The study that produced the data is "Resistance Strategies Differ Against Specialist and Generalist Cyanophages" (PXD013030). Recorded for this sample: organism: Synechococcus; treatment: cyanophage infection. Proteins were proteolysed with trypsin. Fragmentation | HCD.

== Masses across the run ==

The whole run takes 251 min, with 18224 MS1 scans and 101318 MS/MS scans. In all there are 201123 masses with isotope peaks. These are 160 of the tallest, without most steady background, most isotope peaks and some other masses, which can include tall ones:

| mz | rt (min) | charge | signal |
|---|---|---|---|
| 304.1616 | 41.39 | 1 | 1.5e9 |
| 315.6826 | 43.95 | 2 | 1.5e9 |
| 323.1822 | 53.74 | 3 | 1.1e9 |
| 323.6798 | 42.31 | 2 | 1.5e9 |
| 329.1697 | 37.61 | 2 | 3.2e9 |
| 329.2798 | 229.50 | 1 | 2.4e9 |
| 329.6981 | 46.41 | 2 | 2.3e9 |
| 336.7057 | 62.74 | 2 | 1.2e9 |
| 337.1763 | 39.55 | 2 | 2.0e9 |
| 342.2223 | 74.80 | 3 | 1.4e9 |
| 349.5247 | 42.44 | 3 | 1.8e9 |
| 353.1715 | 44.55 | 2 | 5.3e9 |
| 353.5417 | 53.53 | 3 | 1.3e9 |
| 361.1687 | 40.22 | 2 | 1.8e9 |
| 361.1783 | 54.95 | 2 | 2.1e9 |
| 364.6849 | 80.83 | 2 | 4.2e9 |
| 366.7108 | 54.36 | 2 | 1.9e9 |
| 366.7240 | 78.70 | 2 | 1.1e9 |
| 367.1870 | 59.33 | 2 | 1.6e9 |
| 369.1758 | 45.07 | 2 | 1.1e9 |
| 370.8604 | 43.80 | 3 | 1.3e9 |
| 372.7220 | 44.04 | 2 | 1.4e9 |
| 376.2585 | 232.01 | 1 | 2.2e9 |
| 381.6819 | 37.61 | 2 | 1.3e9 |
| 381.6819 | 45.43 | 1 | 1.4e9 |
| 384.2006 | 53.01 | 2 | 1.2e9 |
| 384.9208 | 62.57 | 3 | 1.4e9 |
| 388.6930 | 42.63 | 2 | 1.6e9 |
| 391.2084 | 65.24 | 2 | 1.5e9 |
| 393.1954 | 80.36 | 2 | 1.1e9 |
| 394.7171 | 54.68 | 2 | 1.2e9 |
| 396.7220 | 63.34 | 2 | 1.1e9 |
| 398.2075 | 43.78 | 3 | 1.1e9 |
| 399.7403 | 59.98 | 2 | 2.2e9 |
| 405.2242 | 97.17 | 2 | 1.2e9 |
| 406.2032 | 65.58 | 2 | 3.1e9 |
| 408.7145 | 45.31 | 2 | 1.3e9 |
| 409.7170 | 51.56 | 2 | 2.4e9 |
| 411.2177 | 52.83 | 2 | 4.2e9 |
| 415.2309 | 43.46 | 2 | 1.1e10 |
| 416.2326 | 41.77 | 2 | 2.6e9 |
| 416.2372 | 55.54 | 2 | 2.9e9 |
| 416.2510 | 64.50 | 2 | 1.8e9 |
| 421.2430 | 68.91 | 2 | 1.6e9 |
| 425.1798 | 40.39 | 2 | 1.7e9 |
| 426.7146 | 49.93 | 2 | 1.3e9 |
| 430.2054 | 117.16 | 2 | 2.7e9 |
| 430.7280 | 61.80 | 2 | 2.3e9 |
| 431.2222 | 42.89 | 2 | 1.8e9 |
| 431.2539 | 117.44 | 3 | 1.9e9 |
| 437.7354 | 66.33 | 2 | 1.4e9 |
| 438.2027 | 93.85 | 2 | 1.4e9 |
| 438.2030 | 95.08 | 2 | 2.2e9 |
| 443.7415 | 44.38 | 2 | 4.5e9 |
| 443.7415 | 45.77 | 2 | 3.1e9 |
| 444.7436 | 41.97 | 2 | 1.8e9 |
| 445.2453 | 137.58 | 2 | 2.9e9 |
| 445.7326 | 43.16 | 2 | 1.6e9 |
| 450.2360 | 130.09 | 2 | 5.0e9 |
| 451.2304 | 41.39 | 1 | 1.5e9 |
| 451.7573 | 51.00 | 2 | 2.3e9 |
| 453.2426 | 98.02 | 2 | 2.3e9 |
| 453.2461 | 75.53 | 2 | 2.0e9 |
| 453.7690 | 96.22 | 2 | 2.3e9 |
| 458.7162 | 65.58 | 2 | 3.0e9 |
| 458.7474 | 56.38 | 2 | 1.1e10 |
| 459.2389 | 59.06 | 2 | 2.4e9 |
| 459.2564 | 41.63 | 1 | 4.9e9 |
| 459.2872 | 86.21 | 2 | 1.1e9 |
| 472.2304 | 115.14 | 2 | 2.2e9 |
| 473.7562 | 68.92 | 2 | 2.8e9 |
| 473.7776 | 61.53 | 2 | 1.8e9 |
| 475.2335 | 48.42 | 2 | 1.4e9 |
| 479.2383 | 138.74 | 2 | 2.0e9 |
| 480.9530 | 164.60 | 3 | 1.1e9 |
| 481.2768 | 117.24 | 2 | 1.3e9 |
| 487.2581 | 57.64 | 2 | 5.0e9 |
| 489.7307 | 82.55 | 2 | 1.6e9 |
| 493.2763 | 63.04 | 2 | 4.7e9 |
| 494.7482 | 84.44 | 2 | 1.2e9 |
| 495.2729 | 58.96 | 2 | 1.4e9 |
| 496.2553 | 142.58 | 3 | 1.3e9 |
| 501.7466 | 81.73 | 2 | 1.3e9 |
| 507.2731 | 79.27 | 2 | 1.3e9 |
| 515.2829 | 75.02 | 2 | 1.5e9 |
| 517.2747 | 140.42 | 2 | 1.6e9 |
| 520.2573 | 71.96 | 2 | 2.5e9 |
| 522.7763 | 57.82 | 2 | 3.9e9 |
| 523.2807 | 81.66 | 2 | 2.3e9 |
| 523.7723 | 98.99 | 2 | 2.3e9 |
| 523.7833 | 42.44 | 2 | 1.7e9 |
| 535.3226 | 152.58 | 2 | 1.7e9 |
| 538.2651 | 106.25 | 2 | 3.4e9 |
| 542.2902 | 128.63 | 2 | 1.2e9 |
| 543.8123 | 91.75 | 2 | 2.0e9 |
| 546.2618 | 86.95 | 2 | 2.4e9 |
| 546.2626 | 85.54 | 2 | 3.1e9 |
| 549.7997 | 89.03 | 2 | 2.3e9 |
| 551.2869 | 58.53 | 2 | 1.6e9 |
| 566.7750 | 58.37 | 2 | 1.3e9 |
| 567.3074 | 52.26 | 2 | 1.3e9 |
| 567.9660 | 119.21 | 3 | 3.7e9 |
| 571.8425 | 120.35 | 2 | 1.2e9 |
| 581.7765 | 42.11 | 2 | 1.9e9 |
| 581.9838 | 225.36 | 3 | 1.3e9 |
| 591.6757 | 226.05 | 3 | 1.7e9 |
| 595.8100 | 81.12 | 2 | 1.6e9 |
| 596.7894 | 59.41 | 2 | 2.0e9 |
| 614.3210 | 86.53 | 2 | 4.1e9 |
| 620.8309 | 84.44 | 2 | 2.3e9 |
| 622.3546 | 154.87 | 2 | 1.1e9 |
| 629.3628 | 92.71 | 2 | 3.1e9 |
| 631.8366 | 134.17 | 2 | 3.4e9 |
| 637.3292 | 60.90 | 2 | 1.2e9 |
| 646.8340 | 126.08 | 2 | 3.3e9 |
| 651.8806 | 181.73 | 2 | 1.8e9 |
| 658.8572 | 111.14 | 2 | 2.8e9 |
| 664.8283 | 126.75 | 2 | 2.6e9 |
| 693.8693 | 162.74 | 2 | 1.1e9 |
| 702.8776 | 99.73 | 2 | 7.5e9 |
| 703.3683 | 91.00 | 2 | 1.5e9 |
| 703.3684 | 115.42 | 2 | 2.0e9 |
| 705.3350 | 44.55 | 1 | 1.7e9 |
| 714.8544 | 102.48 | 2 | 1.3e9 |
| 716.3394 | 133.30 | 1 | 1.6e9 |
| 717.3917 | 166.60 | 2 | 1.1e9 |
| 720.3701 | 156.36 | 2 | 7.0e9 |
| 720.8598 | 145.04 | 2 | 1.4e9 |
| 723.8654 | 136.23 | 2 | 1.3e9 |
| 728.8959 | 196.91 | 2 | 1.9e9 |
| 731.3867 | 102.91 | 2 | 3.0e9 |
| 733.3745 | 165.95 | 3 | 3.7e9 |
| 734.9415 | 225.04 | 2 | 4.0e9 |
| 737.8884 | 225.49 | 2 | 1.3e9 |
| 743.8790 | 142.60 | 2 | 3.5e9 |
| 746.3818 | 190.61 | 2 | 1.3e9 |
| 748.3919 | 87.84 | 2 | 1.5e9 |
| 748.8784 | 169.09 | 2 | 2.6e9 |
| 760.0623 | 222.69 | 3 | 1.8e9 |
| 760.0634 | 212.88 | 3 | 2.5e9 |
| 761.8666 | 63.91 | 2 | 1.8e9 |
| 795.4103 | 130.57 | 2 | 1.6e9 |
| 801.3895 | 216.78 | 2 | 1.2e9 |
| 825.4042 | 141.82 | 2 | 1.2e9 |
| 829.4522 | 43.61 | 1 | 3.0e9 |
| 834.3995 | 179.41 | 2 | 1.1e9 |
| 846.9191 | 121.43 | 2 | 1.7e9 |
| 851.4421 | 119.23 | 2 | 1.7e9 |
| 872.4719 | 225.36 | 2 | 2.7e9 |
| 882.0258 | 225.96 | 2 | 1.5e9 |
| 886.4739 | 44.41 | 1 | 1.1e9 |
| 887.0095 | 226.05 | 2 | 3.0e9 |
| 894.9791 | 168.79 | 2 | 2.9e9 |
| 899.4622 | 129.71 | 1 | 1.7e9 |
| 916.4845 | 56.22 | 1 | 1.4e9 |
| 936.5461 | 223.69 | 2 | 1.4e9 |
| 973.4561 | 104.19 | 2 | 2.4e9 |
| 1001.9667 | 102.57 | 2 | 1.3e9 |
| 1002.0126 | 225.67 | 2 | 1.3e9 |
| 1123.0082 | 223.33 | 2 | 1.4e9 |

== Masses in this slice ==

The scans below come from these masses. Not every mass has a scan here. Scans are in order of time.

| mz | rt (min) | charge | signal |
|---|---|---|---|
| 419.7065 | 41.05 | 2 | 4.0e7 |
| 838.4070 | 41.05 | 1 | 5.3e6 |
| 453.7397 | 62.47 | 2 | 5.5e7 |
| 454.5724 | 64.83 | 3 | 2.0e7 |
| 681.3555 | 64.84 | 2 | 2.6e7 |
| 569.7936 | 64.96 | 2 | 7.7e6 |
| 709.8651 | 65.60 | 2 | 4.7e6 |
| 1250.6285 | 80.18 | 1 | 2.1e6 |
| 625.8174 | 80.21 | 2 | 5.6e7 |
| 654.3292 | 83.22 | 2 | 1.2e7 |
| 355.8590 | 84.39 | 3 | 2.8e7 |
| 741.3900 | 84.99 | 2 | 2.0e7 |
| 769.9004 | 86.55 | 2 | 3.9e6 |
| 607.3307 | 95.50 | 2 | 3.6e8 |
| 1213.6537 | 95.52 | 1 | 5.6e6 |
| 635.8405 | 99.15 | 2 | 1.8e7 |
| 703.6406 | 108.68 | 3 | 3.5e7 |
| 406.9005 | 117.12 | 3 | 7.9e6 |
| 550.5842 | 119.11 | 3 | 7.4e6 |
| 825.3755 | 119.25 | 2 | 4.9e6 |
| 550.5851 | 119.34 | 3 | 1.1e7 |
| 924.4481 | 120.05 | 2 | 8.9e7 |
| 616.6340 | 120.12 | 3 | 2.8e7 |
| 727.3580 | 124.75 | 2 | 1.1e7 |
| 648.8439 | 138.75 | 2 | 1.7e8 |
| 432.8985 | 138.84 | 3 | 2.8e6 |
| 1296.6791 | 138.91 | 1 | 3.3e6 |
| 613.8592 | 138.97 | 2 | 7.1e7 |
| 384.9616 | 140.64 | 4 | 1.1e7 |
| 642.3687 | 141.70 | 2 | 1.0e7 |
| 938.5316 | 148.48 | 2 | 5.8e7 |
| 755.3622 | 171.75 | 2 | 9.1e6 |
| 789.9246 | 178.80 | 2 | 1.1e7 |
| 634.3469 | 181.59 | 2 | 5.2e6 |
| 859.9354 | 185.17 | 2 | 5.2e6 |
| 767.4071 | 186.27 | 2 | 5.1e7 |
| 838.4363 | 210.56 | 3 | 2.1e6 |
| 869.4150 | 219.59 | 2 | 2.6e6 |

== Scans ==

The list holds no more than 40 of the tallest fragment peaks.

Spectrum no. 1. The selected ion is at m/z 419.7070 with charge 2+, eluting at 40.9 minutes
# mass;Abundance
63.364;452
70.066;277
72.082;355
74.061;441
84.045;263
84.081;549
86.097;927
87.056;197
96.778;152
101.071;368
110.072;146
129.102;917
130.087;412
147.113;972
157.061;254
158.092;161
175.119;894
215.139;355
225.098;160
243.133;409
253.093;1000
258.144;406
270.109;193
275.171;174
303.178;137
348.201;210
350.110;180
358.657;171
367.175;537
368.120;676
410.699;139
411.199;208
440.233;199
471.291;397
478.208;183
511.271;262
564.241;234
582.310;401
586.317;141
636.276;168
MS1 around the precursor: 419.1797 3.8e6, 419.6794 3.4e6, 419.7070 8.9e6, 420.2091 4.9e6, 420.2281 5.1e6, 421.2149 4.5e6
Identified fragments: 147.113 y1; 275.171 y2; 471.291 y4; 586.317 y5; 253.093 b2; 368.120 b3; 564.241 b5; 129.102 y1-H2O; 130.087 y1-NH3; 258.144 y2-NH3; 350.110 b3-H2O; 225.098 a2; 410.699 prec-H2O^2; 70.066 immonium P; 72.082 immonium V; 84.045 immonium Q-NH3; 84.081 immonium K-NH3; 101.071 immonium Q; 110.072 immonium H
Ranking: {"DHDPVQK": "secure"}

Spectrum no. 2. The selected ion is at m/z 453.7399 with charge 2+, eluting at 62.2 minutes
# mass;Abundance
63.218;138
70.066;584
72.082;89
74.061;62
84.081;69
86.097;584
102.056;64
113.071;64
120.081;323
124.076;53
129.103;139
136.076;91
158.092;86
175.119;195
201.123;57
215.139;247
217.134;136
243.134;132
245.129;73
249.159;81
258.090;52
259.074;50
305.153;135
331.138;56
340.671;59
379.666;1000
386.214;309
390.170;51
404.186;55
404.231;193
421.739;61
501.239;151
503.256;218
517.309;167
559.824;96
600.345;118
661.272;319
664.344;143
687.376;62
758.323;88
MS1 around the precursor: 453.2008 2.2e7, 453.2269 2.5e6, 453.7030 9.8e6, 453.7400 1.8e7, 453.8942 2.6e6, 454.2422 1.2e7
Identified fragments: 175.119 y1; 517.309 y5; 664.344 y6; 243.134 b2; 390.170 b3; 503.256 b4; 158.092 y1-NH3; 386.214 y4-H2O; 600.345 y6-CH4SO; 215.139 a2; 421.739 prec-CH4SO^2; 74.061 immonium T; 86.097 immonium L/I; 102.056 immonium E
Ranking: {"IEM[+15.9949]LGTAR": "uncertain", "LEM[+15.9949]LGTAR": "uncertain"}
The I/L forms fit the peaks equally well.

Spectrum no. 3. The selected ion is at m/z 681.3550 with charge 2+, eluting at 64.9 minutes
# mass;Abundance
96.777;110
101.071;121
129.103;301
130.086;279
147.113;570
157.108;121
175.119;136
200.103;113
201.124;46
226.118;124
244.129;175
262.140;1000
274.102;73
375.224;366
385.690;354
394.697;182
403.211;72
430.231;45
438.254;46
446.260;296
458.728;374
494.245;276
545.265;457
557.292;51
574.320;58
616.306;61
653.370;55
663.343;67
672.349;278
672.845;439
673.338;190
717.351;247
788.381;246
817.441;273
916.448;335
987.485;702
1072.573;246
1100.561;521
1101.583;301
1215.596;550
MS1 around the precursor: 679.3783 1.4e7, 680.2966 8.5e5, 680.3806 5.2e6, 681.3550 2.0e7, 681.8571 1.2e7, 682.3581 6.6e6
Identified fragments: 147.113 y1; 262.140 y2; 375.224 y3; 446.260 y4; 574.320 y5; 817.441 y8; 545.265 b5; 616.306 b6; 717.351 b7; 394.697 b8^2; 916.448 b9; 458.728 b9^2; 987.485 b10; 494.245 b10^2; 1100.561 b11; 1215.596 b12; 129.103 y1-H2O; 130.086 y1-NH3; 244.129 y2-H2O; 557.292 y5-NH3; 385.690 b8-H2O^2; 1072.573 a11; 672.349 prec-H2O^2; 672.845 prec-NH3^2; 200.103 internal AQ; 274.102 internal SDA; 101.071 immonium Q
Ranking: {"RSVSDATAQAIDK": "secure"}

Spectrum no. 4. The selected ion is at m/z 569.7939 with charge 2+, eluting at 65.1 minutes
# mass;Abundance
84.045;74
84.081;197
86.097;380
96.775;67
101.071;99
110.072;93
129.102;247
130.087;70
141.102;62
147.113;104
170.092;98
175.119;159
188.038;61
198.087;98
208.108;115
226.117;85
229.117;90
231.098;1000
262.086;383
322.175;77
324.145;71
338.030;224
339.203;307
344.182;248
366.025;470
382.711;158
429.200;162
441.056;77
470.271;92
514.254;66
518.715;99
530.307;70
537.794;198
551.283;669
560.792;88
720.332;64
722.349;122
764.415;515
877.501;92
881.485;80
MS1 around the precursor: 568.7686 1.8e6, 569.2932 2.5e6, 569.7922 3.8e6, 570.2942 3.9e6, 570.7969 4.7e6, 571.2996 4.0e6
Identified fragments: 175.119 y1; 530.307 y5; 764.415 y7; 382.711 y7^2; 877.501 y8; 262.086 b2; 198.087 b2-CH4SO; 537.794 prec-CH4SO^2; 560.792 prec-H2O^2; 86.097 immonium L/I; 110.072 immonium H
Ranking: {"[+57.0215]-GM[+15.9949]LPHNALGR": "outside chance"}

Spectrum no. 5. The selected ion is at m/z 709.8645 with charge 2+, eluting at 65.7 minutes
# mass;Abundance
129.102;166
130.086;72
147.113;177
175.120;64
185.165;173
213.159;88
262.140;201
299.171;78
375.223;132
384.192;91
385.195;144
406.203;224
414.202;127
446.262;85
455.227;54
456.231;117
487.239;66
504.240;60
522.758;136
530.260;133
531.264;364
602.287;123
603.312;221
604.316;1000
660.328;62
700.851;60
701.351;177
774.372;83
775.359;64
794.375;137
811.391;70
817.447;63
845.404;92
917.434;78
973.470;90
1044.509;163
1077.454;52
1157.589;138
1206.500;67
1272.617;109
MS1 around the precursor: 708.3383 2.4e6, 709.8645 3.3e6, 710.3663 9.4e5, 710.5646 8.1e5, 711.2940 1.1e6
Identified fragments: 147.113 y1; 262.140 y2; 375.223 y3; 446.262 y4; 817.447 y8; 603.312 y12^2; 602.287 b5; 774.372 b7; 845.404 b8; 973.470 b9; 487.239 b9^2; 1044.509 b10; 522.758 b10^2; 1157.589 b11; 1272.617 b12; 129.102 y1-H2O; 130.086 y1-NH3; 414.202 b8-H2O^2; 701.351 prec-NH3^2
Ranking: {"[+57.0215]-RSVSDATAQAIDK": "outside chance", "RSVSD[+57.0215]ATAQAIDK": "outside chance"}
Same sequence; the site is what is uncertain.

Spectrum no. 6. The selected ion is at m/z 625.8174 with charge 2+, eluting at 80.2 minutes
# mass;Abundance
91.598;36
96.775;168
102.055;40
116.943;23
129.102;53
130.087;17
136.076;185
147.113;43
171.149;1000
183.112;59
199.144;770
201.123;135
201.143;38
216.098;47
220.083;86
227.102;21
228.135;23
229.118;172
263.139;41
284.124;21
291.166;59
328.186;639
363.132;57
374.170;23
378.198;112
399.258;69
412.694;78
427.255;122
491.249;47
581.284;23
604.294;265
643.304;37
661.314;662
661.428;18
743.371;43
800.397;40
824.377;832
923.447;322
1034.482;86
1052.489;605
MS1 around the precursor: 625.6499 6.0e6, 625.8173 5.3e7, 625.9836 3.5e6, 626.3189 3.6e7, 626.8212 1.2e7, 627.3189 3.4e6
Identified fragments: 147.113 y1; 291.166 y3; 378.198 y4; 604.294 y6; 661.314 y7; 824.377 y8; 412.694 y8^2; 923.447 y9; 1052.489 y10; 199.144 b2; 328.186 b3; 427.255 b4; 129.102 y1-H2O; 130.087 y1-NH3; 643.304 y7-H2O; 1034.482 y10-H2O; 171.149 a2; 399.258 a4; 201.123 internal VE-CO; 227.102 internal PE; 229.118 internal VE; 263.139 internal VY; 284.124 internal GPE; 491.249 internal VEVY; 102.055 immonium E; 136.076 immonium Y
Ranking: {"VVEVYGPESSGK": "secure"}

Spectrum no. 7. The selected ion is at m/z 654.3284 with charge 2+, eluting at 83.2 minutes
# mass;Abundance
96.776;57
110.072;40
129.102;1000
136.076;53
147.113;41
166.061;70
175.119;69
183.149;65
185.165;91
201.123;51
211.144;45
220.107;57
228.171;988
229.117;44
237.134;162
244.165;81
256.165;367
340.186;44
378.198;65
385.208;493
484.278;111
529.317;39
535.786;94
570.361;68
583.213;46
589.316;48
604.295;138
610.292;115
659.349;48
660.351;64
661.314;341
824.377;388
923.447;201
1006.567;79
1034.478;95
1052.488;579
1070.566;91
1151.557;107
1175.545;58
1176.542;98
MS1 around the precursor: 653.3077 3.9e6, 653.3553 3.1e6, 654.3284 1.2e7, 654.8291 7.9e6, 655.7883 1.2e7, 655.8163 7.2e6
Compared with scan 6, the neutral mass is about 57.02 Da heavier. Shared peaks include scan 6's y1, y4, y6, y7, y8, y9 and y10. Shifted by that mass: that scan's b2 to 256.165, b3 to 385.208, b4 to 484.278.
Identified fragments: 147.113 y1; 378.198 y4; 604.295 y6; 661.314 y7; 824.377 y8; 923.447 y9; 1052.488 y10; 1151.557 y11; 256.165 b2; 385.208 b3; 484.278 b4; 1034.478 y10-H2O; 129.102 a1; 228.171 a2; 201.123 internal VE-CO; 229.117 internal VE; 136.076 immonium Y
Ranking: {"[+57.0215]-VVEVYGPESSGK": "favoured"}

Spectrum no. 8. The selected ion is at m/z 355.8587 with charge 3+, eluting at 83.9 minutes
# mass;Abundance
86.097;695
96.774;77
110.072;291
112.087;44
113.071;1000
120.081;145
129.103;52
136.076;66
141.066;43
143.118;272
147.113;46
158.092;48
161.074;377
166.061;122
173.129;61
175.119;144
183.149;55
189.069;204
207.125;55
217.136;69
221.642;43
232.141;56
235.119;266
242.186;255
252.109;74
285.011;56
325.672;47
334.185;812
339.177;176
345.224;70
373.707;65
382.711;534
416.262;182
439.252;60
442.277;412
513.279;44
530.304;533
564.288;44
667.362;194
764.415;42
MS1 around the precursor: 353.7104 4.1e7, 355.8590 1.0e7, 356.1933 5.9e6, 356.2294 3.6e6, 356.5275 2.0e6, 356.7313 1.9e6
Identified fragments: 175.119 y1; 232.141 y2; 345.224 y3; 416.262 y4; 530.304 y5; 667.362 y6; 334.185 y6^2; 764.415 y7; 382.711 y7^2; 439.252 y8^2; 189.069 b2; 158.092 y1-NH3; 513.279 y5-NH3; 325.672 y6-NH3^2; 161.074 a2; 207.125 internal PH-CO; 235.119 internal PH; 252.109 internal HN; 86.097 immonium L/I; 110.072 immonium H; 112.087 immonium R-NH3
Ranking: {"GMLPHNALGR": "secure"}

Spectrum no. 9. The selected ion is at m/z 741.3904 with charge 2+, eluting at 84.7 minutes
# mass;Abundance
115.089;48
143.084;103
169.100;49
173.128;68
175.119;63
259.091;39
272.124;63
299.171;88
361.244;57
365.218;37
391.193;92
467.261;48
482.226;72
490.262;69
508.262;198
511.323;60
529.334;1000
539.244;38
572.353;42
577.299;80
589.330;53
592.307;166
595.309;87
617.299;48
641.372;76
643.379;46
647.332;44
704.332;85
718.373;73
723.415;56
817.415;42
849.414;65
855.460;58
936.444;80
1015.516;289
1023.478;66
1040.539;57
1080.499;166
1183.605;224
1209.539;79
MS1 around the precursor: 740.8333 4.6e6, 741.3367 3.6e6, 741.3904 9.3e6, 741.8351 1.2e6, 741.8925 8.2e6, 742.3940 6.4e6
Identified fragments: 175.119 y1; 617.299 y6; 704.332 y7; 817.415 y8; 1015.516 y10; 508.262 y10^2; 1183.605 y12; 592.307 y12^2; 299.171 b3; 467.261 b5; 647.332 y13-H2O^2
Ranking: {"LGQPAPTLSGGEAQR": "probable"}

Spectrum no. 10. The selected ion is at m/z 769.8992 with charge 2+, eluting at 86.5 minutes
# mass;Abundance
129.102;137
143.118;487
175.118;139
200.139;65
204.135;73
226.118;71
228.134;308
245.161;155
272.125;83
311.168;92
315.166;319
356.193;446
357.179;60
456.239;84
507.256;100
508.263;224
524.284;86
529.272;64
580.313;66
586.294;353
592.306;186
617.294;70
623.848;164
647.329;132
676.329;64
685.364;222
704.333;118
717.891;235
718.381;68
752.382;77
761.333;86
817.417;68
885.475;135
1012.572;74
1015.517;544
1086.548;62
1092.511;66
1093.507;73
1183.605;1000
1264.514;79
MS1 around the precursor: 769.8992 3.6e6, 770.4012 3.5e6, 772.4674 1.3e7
Against scan 9, the neutral mass is about 57.02 Da heavier. Recurring here: scan 9's y1, y6, y7, y8, y10, y10^2, y12 and y12^2. Moved by the same mass: scan 9's b3 to 356.193, b5 to 524.284.
Identified fragments: 175.118 y1; 617.294 y6; 704.333 y7; 817.417 y8; 1015.517 y10; 508.263 y10^2; 1086.548 y11; 1183.605 y12; 592.306 y12^2; 228.134 b2; 356.193 b3; 524.284 b5; 647.329 y13-H2O^2; 676.329 y14-NH3^2; 507.256 b5-NH3; 143.118 a1; 200.139 a2; 226.118 internal QP; 315.166 internal LSGG
Ranking: {"[+57.0215]-LGQPAPTLSGGEAQR": "favoured"}

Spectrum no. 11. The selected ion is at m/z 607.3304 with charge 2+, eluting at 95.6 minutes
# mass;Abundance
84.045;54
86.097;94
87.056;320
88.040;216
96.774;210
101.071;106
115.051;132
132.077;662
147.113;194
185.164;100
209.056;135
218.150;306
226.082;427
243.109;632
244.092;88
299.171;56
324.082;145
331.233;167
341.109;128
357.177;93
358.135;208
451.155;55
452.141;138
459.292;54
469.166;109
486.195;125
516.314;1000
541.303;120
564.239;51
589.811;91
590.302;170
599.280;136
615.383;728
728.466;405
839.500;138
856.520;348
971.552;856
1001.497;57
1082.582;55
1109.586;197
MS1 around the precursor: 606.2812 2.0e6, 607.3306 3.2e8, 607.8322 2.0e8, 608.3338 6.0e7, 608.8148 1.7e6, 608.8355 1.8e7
Identified fragments: 147.113 y1; 218.150 y2; 331.233 y3; 459.292 y4; 516.314 y5; 615.383 y6; 728.466 y7; 856.520 y8; 971.552 y9; 243.109 b2; 358.135 b3; 486.195 b4; 599.280 b5; 839.500 y8-NH3; 1082.582 y10-NH3; 541.303 y10-H2O^2; 226.082 b2-NH3; 341.109 b3-NH3; 469.166 b4-NH3; 87.056 a1; 244.092 internal QD; 299.171 internal GQI; 357.177 internal DQL; 84.045 immonium Q-NH3; 86.097 immonium L/I; 88.040 immonium D; 101.071 immonium Q
Ranking: {"NQDQLVGQIAK": "secure"}

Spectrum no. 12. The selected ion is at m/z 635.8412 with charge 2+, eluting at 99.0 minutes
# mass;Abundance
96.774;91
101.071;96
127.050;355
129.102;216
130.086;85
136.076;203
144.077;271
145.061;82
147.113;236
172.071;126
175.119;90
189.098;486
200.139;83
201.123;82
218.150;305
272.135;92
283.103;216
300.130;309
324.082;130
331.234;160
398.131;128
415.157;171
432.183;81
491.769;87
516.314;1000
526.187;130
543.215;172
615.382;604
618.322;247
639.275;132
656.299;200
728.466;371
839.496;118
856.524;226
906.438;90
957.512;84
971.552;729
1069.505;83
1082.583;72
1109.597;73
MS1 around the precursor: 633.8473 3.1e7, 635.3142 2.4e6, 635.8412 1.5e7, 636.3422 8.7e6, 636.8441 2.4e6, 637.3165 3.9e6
Compared with scan 11, the neutral mass is about 57.02 Da heavier. The peaks in common include scan 11's y1, y2, y3, y5, y6, y7, y8 and y9. Shifted by that mass: that scan's b2 to 300.130, b3 to 415.157, b4 to 543.215, b5 to 656.299.
Identified fragments: 147.113 y1; 218.150 y2; 331.234 y3; 516.314 y5; 615.382 y6; 728.466 y7; 856.524 y8; 971.552 y9; 172.071 b1; 300.130 b2; 415.157 b3; 543.215 b4; 656.299 b5; 129.102 y1-H2O; 130.086 y1-NH3; 200.139 y2-H2O; 201.123 y2-NH3; 839.496 y8-NH3; 1082.583 y10-NH3; 283.103 b2-NH3; 398.131 b3-NH3; 526.187 b4-NH3; 639.275 b5-NH3; 144.077 a1; 272.135 a2; 101.071 immonium Q
Ranking: {"[+57.0215]-NQDQLVGQIAK": "favoured"}

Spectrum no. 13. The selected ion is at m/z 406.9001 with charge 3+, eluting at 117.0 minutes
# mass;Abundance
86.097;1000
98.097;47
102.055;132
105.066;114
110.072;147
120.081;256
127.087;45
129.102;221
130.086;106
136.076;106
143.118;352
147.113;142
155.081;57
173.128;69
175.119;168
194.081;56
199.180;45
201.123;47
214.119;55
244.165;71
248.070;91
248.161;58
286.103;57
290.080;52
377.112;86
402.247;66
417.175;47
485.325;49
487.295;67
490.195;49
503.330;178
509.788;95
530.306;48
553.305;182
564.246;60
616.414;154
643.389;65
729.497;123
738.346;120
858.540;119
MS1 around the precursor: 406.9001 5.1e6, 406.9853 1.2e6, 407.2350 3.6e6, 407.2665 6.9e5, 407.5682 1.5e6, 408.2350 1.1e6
Identified fragments: 175.119 y1; 503.330 y4; 616.414 y5; 729.497 y6; 858.540 y7; 509.788 y8^2; 553.305 y9^2; 201.123 b2; 490.195 b4; 173.128 a2; 248.070 internal SC[+57.0215]; 290.080 internal C[+57.0215]E; 377.112 internal SC[+57.0215]E; 86.097 immonium L/I; 102.055 immonium E
Ranking: {"ISC[+57.0215]ELLSLKR": "secure"}

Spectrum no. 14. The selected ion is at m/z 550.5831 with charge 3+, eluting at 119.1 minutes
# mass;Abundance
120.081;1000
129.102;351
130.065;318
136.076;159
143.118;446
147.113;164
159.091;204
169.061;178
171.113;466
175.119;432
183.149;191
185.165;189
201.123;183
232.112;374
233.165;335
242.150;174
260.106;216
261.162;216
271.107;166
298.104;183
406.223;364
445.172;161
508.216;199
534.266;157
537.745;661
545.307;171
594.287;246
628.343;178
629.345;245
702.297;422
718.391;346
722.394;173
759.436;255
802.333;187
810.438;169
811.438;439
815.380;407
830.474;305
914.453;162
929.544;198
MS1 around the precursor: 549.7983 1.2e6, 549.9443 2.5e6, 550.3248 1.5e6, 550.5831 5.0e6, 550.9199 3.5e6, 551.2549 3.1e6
Identified fragments: 147.113 y1; 508.216 y5; 702.297 y7; 815.380 y8; 914.453 y9; 537.745 y10^2; 594.287 y11^2; 129.102 y1-H2O; 169.061 b2-H2O; 298.104 b3-H2O; 445.172 b4-H2O; 120.081 immonium F
Ranking: {"EGEFIC[+57.0215]VIGHSGC[+57.0215]GK": "secure"}

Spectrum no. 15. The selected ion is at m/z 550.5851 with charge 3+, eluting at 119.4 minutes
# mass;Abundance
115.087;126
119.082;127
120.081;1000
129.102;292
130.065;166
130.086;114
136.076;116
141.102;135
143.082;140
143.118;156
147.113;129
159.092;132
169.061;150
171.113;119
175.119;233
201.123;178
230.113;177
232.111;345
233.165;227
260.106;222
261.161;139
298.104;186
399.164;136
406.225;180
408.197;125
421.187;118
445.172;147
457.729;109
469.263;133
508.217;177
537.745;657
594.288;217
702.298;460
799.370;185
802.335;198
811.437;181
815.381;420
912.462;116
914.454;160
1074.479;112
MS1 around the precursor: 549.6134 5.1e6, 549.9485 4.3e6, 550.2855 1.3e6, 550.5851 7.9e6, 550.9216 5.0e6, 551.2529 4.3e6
Same precursor as scan 14 and at about the same time. The peaks in common include that scan's y1, y5, y7, y8, y9, y10^2 and y11^2.
Identified fragments: 147.113 y1; 421.187 y4; 508.217 y5; 702.298 y7; 815.381 y8; 408.197 y8^2; 914.454 y9; 457.729 y9^2; 1074.479 y10; 537.745 y10^2; 594.288 y11^2; 129.102 y1-H2O; 130.086 y1-NH3; 169.061 b2-H2O; 298.104 b3-H2O; 445.172 b4-H2O; 143.118 internal IG-CO; 171.113 internal IG; 232.111 internal C[+57.0215]V-CO; 233.165 internal FI-CO; 260.106 internal C[+57.0215]V; 261.161 internal FI; 120.081 immonium F
Ranking: {"EGEFIC[+57.0215]VIGHSGC[+57.0215]GK": "secure"}

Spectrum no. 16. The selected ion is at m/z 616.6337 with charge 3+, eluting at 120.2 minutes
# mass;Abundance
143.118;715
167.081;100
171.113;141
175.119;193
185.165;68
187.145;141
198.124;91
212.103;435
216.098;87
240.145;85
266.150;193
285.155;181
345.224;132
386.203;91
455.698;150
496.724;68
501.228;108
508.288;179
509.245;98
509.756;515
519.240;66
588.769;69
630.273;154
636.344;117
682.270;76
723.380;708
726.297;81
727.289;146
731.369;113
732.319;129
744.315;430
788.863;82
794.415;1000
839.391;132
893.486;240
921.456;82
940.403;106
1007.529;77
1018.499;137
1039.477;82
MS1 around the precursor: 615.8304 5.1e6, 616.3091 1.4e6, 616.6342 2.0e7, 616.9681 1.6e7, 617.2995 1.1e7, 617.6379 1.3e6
Identified fragments: 175.119 y1; 345.224 y3; 508.288 y4; 636.344 y5; 723.380 y6; 794.415 y7; 893.486 y8; 1007.529 y9; 839.391 y15^2; 171.113 b1; 285.155 b2; 386.203 b3; 501.228 b4; 630.273 b5; 744.315 b6; 726.297 b6-H2O; 727.289 b6-NH3; 143.118 a1; 212.103 internal NP; 216.098 internal NT
Ranking: {"[+57.0215]-LNTDENPNVASQYGIR": "probable"}

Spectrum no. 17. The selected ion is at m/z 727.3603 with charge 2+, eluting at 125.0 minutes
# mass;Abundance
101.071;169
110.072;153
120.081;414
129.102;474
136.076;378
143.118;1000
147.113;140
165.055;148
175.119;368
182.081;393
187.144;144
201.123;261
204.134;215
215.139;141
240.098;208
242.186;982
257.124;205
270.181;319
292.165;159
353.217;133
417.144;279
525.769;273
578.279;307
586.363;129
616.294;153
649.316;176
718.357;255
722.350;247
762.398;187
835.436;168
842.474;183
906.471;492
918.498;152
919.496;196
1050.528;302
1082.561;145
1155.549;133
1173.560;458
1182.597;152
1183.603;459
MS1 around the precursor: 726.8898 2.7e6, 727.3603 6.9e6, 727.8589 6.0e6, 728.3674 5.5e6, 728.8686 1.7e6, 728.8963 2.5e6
Identified fragments: 147.113 y1; 204.134 y2; 1050.528 y10; 525.769 y10^2; 257.124 b2; 129.102 y1-H2O; 240.098 b2-NH3; 101.071 a1; 718.357 prec-H2O^2; 120.081 immonium F; 136.076 immonium Y
Ranking: {"QQFPGM[+15.9949]YPTLAGK": "favoured", "QQFP[+15.9949]GMYPTLAGK": "outside chance"}
Same sequence; the site is what is uncertain.

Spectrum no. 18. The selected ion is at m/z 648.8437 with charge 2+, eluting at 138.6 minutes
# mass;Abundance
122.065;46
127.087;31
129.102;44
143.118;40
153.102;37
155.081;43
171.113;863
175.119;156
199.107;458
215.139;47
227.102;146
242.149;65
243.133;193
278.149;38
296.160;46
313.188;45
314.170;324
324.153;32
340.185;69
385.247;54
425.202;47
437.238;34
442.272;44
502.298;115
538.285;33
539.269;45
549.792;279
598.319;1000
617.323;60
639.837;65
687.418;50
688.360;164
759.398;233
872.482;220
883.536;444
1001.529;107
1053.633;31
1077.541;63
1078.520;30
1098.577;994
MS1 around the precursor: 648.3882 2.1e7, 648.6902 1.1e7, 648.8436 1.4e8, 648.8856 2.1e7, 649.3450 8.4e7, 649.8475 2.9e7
Identified fragments: 175.119 y1; 502.298 y4; 617.323 y5; 688.360 y6; 759.398 y7; 872.482 y8; 1001.529 y9; 1098.577 y10; 549.792 y10^2; 598.319 y11^2; 199.107 b2; 296.160 b3; 425.202 b4; 538.285 b5; 278.149 b3-H2O; 171.113 a2; 639.837 prec-H2O^2; 215.139 internal EL-CO; 227.102 internal PE; 243.133 internal EL; 314.170 internal ELA; 324.153 internal PPE; 340.185 internal PEL; 437.238 internal PPEL
Ranking: {"TPPELAADIVDR": "secure"}

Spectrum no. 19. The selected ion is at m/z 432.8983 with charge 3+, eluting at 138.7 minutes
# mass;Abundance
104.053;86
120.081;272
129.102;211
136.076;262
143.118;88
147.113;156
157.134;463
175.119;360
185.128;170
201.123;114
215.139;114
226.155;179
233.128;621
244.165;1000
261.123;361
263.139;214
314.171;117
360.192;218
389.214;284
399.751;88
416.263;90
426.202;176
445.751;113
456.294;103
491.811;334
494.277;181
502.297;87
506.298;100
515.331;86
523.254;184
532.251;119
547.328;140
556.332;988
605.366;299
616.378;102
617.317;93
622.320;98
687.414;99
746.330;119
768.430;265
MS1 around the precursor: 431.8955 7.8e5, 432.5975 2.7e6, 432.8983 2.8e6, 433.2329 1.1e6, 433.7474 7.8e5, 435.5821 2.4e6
Same neutral mass as scan 18, in a different charge state and at about the same time. Recurring here: that scan's y1, y4 and y5.
Identified fragments: 175.119 y1; 389.214 y3; 502.297 y4; 617.317 y5
Ranking: {"TPPELAADIVDR": "probable"}

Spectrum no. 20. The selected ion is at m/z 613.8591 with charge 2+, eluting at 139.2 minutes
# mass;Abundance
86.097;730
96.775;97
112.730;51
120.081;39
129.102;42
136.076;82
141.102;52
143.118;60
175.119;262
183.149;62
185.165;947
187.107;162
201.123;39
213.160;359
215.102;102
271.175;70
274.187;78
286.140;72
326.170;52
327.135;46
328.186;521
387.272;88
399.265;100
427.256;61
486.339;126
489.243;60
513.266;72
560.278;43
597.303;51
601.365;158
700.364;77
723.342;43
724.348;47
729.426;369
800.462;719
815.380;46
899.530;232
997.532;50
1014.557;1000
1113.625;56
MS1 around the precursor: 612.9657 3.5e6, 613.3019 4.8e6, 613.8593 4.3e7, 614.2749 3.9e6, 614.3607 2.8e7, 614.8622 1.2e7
Identified fragments: 175.119 y1; 274.187 y2; 387.272 y3; 486.339 y4; 601.365 y5; 729.426 y6; 800.462 y7; 899.530 y8; 1014.557 y9; 1113.625 y10; 213.160 b2; 328.186 b3; 427.256 b4; 997.532 y9-NH3; 724.348 b7-NH3; 185.165 a2; 187.107 internal VD-CO; 215.102 internal VD; 286.140 internal DVA; 86.097 immonium L/I
Ranking: {"LVDVAQDVIVR": "secure"}

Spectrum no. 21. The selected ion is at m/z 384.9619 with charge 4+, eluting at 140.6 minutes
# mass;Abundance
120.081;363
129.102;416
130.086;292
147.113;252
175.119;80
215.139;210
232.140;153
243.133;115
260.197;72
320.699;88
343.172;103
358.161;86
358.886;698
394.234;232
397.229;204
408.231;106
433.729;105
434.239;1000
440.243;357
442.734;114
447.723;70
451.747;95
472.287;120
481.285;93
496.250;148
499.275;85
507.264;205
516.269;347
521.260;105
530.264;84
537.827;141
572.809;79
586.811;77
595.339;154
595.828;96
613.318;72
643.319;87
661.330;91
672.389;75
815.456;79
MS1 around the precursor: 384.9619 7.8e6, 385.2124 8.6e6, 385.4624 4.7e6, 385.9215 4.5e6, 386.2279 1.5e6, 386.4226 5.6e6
Identified fragments: 147.113 y1; 260.197 y2; 243.133 b2; 358.161 b3; 530.264 b8^2; 129.102 y1-H2O; 130.086 y1-NH3; 521.260 b8-H2O^2; 215.139 a2; 120.081 immonium F
Ranking: {"LEDIRFPM[+57.0215]AFIK": "outside chance", "[+57.0215]-LEDIRFPMAFIK": "outside chance"}
Same sequence; the site is what is uncertain.

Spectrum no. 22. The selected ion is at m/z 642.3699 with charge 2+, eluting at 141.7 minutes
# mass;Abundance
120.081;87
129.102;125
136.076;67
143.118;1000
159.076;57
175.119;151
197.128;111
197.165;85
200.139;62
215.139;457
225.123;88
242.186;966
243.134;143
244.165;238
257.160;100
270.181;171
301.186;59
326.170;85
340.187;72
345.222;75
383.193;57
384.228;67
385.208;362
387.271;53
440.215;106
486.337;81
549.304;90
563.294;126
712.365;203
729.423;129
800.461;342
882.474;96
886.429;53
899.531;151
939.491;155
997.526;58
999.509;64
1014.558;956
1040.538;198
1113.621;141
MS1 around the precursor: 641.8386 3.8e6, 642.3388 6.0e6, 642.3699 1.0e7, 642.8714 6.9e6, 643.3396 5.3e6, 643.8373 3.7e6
Against scan 20, this peptide measures about 57.02 Da heavier. The peaks in common include that scan's y1, y3, y4, y6, y7, y8, y9 and y10. Moved by the same mass: scan 20's b2 to 270.181, b3 to 385.208.
Identified fragments: 175.119 y1; 387.271 y3; 486.337 y4; 301.186 y5^2; 729.423 y6; 800.461 y7; 899.531 y8; 1014.558 y9; 1113.621 y10; 270.181 b2; 385.208 b3; 257.160 y2-NH3; 997.526 y9-NH3; 143.118 a1; 242.186 a2
Ranking: {"[+57.0215]-LVDVAQDVIVR": "favoured"}

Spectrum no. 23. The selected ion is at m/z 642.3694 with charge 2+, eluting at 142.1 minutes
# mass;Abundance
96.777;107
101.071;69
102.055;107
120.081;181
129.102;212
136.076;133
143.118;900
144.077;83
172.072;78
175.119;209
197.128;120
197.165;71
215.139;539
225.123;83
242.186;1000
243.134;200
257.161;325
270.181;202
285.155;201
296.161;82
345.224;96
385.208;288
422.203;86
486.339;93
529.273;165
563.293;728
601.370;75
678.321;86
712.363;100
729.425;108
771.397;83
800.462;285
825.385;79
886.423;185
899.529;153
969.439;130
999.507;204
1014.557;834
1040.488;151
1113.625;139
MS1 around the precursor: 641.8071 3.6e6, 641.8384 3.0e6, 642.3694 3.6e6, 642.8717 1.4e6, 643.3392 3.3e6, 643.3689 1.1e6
Against scan 20, this peptide measures about 57.02 Da heavier. The peaks in common include that scan's y1, y4, y5, y6, y7, y8, y9 and y10. Shifted by that mass: scan 20's b2 to 270.181, b3 to 385.208.
Identified fragments: 175.119 y1; 486.339 y4; 601.370 y5; 729.425 y6; 800.462 y7; 899.529 y8; 1014.557 y9; 1113.625 y10; 270.181 b2; 385.208 b3; 257.161 y2-NH3; 143.118 a1; 242.186 a2; 101.071 immonium Q
Ranking: {"[+57.0215]-LVDVAQDVIVR": "favoured"}

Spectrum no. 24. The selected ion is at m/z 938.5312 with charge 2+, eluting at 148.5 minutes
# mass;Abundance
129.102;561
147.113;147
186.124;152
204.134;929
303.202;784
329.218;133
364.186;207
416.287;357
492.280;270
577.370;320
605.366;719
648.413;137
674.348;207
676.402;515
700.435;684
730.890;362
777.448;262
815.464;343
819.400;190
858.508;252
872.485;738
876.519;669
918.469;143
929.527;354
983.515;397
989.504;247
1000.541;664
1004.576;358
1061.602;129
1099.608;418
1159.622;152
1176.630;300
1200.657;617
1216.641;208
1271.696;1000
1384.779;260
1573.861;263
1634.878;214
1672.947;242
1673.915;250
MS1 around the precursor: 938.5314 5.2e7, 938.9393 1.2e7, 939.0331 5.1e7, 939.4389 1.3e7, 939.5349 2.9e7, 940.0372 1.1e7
Identified fragments: 147.113 y1; 204.134 y2; 1384.779 y14; 1634.878 y16; 329.218 b3; 492.280 b4; 129.102 y1-H2O; 186.124 y2-H2O; 929.527 prec-H2O^2
Ranking: {"KLSYVATVQGN[+0.9840]GNLLIGK": "uncertain", "KLSYVATVQ[+0.9840]GNGNLLIGK": "outside chance", "KLSYVATVQGNGN[+0.9840]LLIGK": "outside chance"}
Same sequence; the site is what is uncertain.

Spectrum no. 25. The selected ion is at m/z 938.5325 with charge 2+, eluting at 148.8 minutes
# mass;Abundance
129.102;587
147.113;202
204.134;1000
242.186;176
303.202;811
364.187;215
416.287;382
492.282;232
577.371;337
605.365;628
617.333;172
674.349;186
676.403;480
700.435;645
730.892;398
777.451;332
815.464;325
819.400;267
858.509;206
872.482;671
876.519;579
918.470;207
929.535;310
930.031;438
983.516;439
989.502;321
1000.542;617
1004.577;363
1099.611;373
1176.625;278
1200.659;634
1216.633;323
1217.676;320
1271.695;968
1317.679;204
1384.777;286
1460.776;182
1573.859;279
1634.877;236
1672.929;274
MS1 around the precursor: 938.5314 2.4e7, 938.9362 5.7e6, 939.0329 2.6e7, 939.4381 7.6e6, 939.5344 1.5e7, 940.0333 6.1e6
Identified fragments: 147.113 y1; 204.134 y2; 1384.777 y14; 1634.877 y16; 242.186 b2; 492.282 b4; 1672.929 b16; 129.102 y1-H2O
Ranking: {"KLSYVATVQGN[+0.9840]GNLLIGK": "outside chance", "KLSYVATVQ[+0.9840]GNGNLLIGK": "outside chance", "KLSYVATVQGNGN[+0.9840]LLIGK": "outside chance"}
Same sequence; the site is what is uncertain.

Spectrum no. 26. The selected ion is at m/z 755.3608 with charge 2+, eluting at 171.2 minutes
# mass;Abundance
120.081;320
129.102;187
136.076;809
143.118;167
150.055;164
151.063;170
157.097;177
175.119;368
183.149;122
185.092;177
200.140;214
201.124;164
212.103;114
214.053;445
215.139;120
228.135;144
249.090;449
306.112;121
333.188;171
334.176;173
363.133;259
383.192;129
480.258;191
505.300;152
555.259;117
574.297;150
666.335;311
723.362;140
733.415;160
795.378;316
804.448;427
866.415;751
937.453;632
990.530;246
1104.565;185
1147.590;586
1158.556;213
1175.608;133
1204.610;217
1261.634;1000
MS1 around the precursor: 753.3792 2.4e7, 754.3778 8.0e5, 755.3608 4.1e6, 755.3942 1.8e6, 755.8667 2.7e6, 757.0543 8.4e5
Identified fragments: 175.119 y1; 333.188 y3; 480.258 y4; 666.335 y5; 795.378 y6; 866.415 y7; 937.453 y8; 1147.590 y10; 574.297 y10^2; 1204.610 y11; 1261.634 y12; 249.090 b2; 306.112 b3; 363.133 b4; 185.092 b2-CH4SO; 555.259 b6-H2O; 723.362 prec-CH4SO^2; 212.103 internal GGP; 120.081 immonium F
Ranking: {"TM[+15.9949]GGPLAAEWFSAR": "secure"}

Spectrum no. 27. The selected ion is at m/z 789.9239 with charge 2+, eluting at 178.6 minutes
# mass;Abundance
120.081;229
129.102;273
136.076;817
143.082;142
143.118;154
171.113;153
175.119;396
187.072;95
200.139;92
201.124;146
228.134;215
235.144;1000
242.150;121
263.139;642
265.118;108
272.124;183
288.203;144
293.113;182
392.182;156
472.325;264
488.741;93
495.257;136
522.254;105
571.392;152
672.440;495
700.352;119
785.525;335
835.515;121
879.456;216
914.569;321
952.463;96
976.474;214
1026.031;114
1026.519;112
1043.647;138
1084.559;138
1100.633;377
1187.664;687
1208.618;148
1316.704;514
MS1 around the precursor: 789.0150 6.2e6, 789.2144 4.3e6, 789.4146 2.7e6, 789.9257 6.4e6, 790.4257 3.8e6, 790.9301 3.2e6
Identified fragments: 175.119 y1; 288.203 y2; 472.325 y4; 571.392 y5; 672.440 y6; 785.525 y7; 914.569 y8; 1100.633 y10; 1187.664 y11; 1316.704 y12; 263.139 b2; 392.182 b3; 235.144 a2; 143.118 internal VA-CO; 171.113 internal VA; 187.072 internal GE; 201.124 internal TV; 265.118 internal YE-CO; 293.113 internal YE; 136.076 immonium Y
Ranking: {"VYESGEEITVALLR": "secure"}

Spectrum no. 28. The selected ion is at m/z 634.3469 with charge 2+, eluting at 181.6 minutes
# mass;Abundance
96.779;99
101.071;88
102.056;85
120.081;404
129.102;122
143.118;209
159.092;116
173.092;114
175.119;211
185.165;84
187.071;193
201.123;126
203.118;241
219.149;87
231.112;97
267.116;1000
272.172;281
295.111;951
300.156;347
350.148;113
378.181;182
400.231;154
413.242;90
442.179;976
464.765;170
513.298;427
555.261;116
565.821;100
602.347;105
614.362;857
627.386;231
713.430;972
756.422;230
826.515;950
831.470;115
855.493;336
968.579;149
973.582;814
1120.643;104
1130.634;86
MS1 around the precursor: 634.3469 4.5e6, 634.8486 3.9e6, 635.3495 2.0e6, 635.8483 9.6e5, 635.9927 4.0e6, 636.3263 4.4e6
Identified fragments: 175.119 y1; 272.172 y2; 400.231 y3; 614.362 y5; 713.430 y6; 826.515 y7; 973.582 y8; 1120.643 y9; 295.111 b2; 442.179 b3; 555.261 b4; 231.112 b2-CH4SO; 378.181 b3-CH4SO; 267.116 a2; 602.347 prec-CH4SO^2; 201.123 internal VT; 101.071 immonium Q; 120.081 immonium F
Ranking: {"M[+15.9949]FFLVTLQPR": "secure"}

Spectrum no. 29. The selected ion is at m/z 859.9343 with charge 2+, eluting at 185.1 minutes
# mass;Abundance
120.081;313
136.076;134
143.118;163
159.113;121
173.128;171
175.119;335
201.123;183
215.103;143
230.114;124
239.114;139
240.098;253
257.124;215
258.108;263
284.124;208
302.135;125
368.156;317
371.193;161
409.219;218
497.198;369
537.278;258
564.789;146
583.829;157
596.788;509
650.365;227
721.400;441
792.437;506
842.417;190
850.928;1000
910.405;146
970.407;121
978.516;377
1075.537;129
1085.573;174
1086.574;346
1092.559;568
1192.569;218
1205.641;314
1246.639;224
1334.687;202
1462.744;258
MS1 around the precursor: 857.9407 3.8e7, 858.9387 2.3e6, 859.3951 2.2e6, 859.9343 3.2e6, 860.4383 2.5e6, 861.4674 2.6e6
Identified fragments: 175.119 y1; 409.219 y3; 537.278 y4; 650.365 y5; 721.400 y6; 792.437 y7; 978.516 y8; 1092.559 y9; 1205.641 y10; 1334.687 y11; 1462.744 y12; 257.124 b2; 1075.537 y9-NH3; 239.114 b2-H2O; 240.098 b2-NH3; 368.156 b3-NH3; 497.198 b4-NH3; 910.405 b7-NH3; 850.928 prec-H2O^2; 230.114 internal QE-CO; 258.108 internal QE; 371.193 internal QEL; 120.081 immonium F
Ranking: {"QQQELNWAALQSFR": "secure"}

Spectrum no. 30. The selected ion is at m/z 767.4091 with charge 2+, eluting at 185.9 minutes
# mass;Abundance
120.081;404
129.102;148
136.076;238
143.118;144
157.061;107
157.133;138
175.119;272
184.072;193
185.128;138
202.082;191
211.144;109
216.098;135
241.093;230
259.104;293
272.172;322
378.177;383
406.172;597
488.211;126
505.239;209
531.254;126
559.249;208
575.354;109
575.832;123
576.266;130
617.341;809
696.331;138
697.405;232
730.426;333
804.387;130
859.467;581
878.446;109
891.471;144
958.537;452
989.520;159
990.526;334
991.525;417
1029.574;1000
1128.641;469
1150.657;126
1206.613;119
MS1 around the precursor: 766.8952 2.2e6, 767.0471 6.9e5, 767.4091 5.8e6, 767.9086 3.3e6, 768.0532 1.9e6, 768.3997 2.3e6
Identified fragments: 175.119 y1; 272.172 y2; 617.341 y5; 730.426 y6; 859.467 y7; 958.537 y8; 1029.574 y9; 1128.641 y10; 202.082 b2; 259.104 b3; 406.172 b4; 505.239 b5; 804.387 b8; 184.072 b2-H2O; 241.093 b3-H2O; 378.177 a4; 211.144 internal IP; 120.081 immonium F
Ranking: {"[+57.0215]-GSGFVAVEIPFTPR": "favoured"}

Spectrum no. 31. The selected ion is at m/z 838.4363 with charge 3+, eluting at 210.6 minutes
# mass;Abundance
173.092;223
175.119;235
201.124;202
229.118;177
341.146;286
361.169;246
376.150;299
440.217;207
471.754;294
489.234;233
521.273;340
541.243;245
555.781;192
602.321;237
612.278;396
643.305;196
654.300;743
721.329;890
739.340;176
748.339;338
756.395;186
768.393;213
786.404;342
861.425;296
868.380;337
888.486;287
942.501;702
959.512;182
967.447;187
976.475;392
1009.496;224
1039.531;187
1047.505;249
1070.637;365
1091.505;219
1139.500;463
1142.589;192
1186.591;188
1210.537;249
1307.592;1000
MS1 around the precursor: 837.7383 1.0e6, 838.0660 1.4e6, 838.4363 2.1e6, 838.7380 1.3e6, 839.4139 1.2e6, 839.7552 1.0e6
Identified fragments: 175.119 y1; 748.339 y6; 861.425 y7; 1047.505 y8; 555.781 b10^2; 1142.589 y9-H2O
Ranking: {"IRQDISDPNALELWLC[+57.0215]GDQIR with an M+1 precursor": "probable"}

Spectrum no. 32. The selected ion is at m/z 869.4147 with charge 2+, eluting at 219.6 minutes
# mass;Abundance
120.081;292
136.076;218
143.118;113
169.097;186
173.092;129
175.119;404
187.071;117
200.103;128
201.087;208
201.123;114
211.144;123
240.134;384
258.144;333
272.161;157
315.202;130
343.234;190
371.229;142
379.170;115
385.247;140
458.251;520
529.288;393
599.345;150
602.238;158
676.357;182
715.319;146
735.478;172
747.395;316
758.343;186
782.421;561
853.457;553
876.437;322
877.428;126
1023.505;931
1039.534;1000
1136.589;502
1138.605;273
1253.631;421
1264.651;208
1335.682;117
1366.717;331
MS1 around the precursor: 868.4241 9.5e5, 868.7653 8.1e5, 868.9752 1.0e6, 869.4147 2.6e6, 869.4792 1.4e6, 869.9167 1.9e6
Identified fragments: 175.119 y1; 458.251 y3; 529.288 y4; 676.357 y5; 747.395 y6; 876.437 y7; 1023.505 y8; 1136.589 y9; 1264.651 y10; 1335.682 y11; 201.087 b2; 602.238 b6; 715.319 b7; 173.092 a2; 169.097 internal AP; 187.071 internal DA; 200.103 internal AQ; 120.081 immonium F
Ranking: {"AESDAQIFEAFAPWR": "secure"}

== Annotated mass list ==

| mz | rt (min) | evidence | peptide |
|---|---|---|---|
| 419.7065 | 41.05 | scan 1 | DHDPVQK |
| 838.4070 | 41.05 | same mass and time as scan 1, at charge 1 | DHDPVQK |
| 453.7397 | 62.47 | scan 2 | IEM[+15.9949]LGTAR (I or L uncertain) |
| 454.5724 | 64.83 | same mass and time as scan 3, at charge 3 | RSVSDATAQAIDK |
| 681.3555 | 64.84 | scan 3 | RSVSDATAQAIDK |
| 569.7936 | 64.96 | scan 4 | [+57.0215]-GM[+15.9949]LPHNALGR (only a guess) |
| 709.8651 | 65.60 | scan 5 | [+57.0215]-RSVSDATAQAIDK (only a guess) |
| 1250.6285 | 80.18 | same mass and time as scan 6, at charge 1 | VVEVYGPESSGK |
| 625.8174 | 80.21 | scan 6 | VVEVYGPESSGK |
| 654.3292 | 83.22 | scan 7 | [+57.0215]-VVEVYGPESSGK (uncertain) |
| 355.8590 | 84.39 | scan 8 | GMLPHNALGR |
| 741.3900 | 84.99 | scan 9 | LGQPAPTLSGGEAQR |
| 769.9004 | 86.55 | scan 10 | [+57.0215]-LGQPAPTLSGGEAQR (uncertain) |
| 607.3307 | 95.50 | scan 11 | NQDQLVGQIAK |
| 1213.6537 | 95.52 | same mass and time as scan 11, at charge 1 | NQDQLVGQIAK |
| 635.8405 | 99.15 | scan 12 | [+57.0215]-NQDQLVGQIAK (uncertain) |
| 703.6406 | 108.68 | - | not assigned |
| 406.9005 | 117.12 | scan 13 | ISC[+57.0215]ELLSLKR |
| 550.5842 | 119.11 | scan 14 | EGEFIC[+57.0215]VIGHSGC[+57.0215]GK |
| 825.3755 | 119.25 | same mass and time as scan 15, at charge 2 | EGEFIC[+57.0215]VIGHSGC[+57.0215]GK |
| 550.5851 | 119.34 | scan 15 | EGEFIC[+57.0215]VIGHSGC[+57.0215]GK |
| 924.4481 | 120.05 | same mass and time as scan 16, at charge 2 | [+57.0215]-LNTDENPNVASQYGIR |
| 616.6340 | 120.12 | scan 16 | [+57.0215]-LNTDENPNVASQYGIR |
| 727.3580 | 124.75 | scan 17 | QQFPGM[+15.9949]YPTLAGK (uncertain) |
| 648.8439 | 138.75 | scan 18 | TPPELAADIVDR |
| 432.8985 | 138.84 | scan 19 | TPPELAADIVDR |
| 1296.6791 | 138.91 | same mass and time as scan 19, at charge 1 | TPPELAADIVDR |
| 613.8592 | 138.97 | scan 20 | LVDVAQDVIVR |
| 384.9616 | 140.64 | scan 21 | LEDIRFPM[+57.0215]AFIK (only a guess) |
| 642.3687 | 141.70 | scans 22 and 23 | [+57.0215]-LVDVAQDVIVR (uncertain) |
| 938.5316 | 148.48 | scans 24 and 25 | KLSYVATVQGN[+0.9840]GNLLIGK (uncertain) |
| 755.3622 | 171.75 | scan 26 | TM[+15.9949]GGPLAAEWFSAR |
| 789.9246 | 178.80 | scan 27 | VYESGEEITVALLR |
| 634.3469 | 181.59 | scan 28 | M[+15.9949]FFLVTLQPR |
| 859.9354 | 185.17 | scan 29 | QQQELNWAALQSFR |
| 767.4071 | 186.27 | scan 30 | [+57.0215]-GSGFVAVEIPFTPR (uncertain) |
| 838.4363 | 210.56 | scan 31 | IRQDISDPNALELWLC[+57.0215]GDQIR with an M+1 precursor |
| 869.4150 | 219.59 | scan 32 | AESDAQIFEAFAPWR |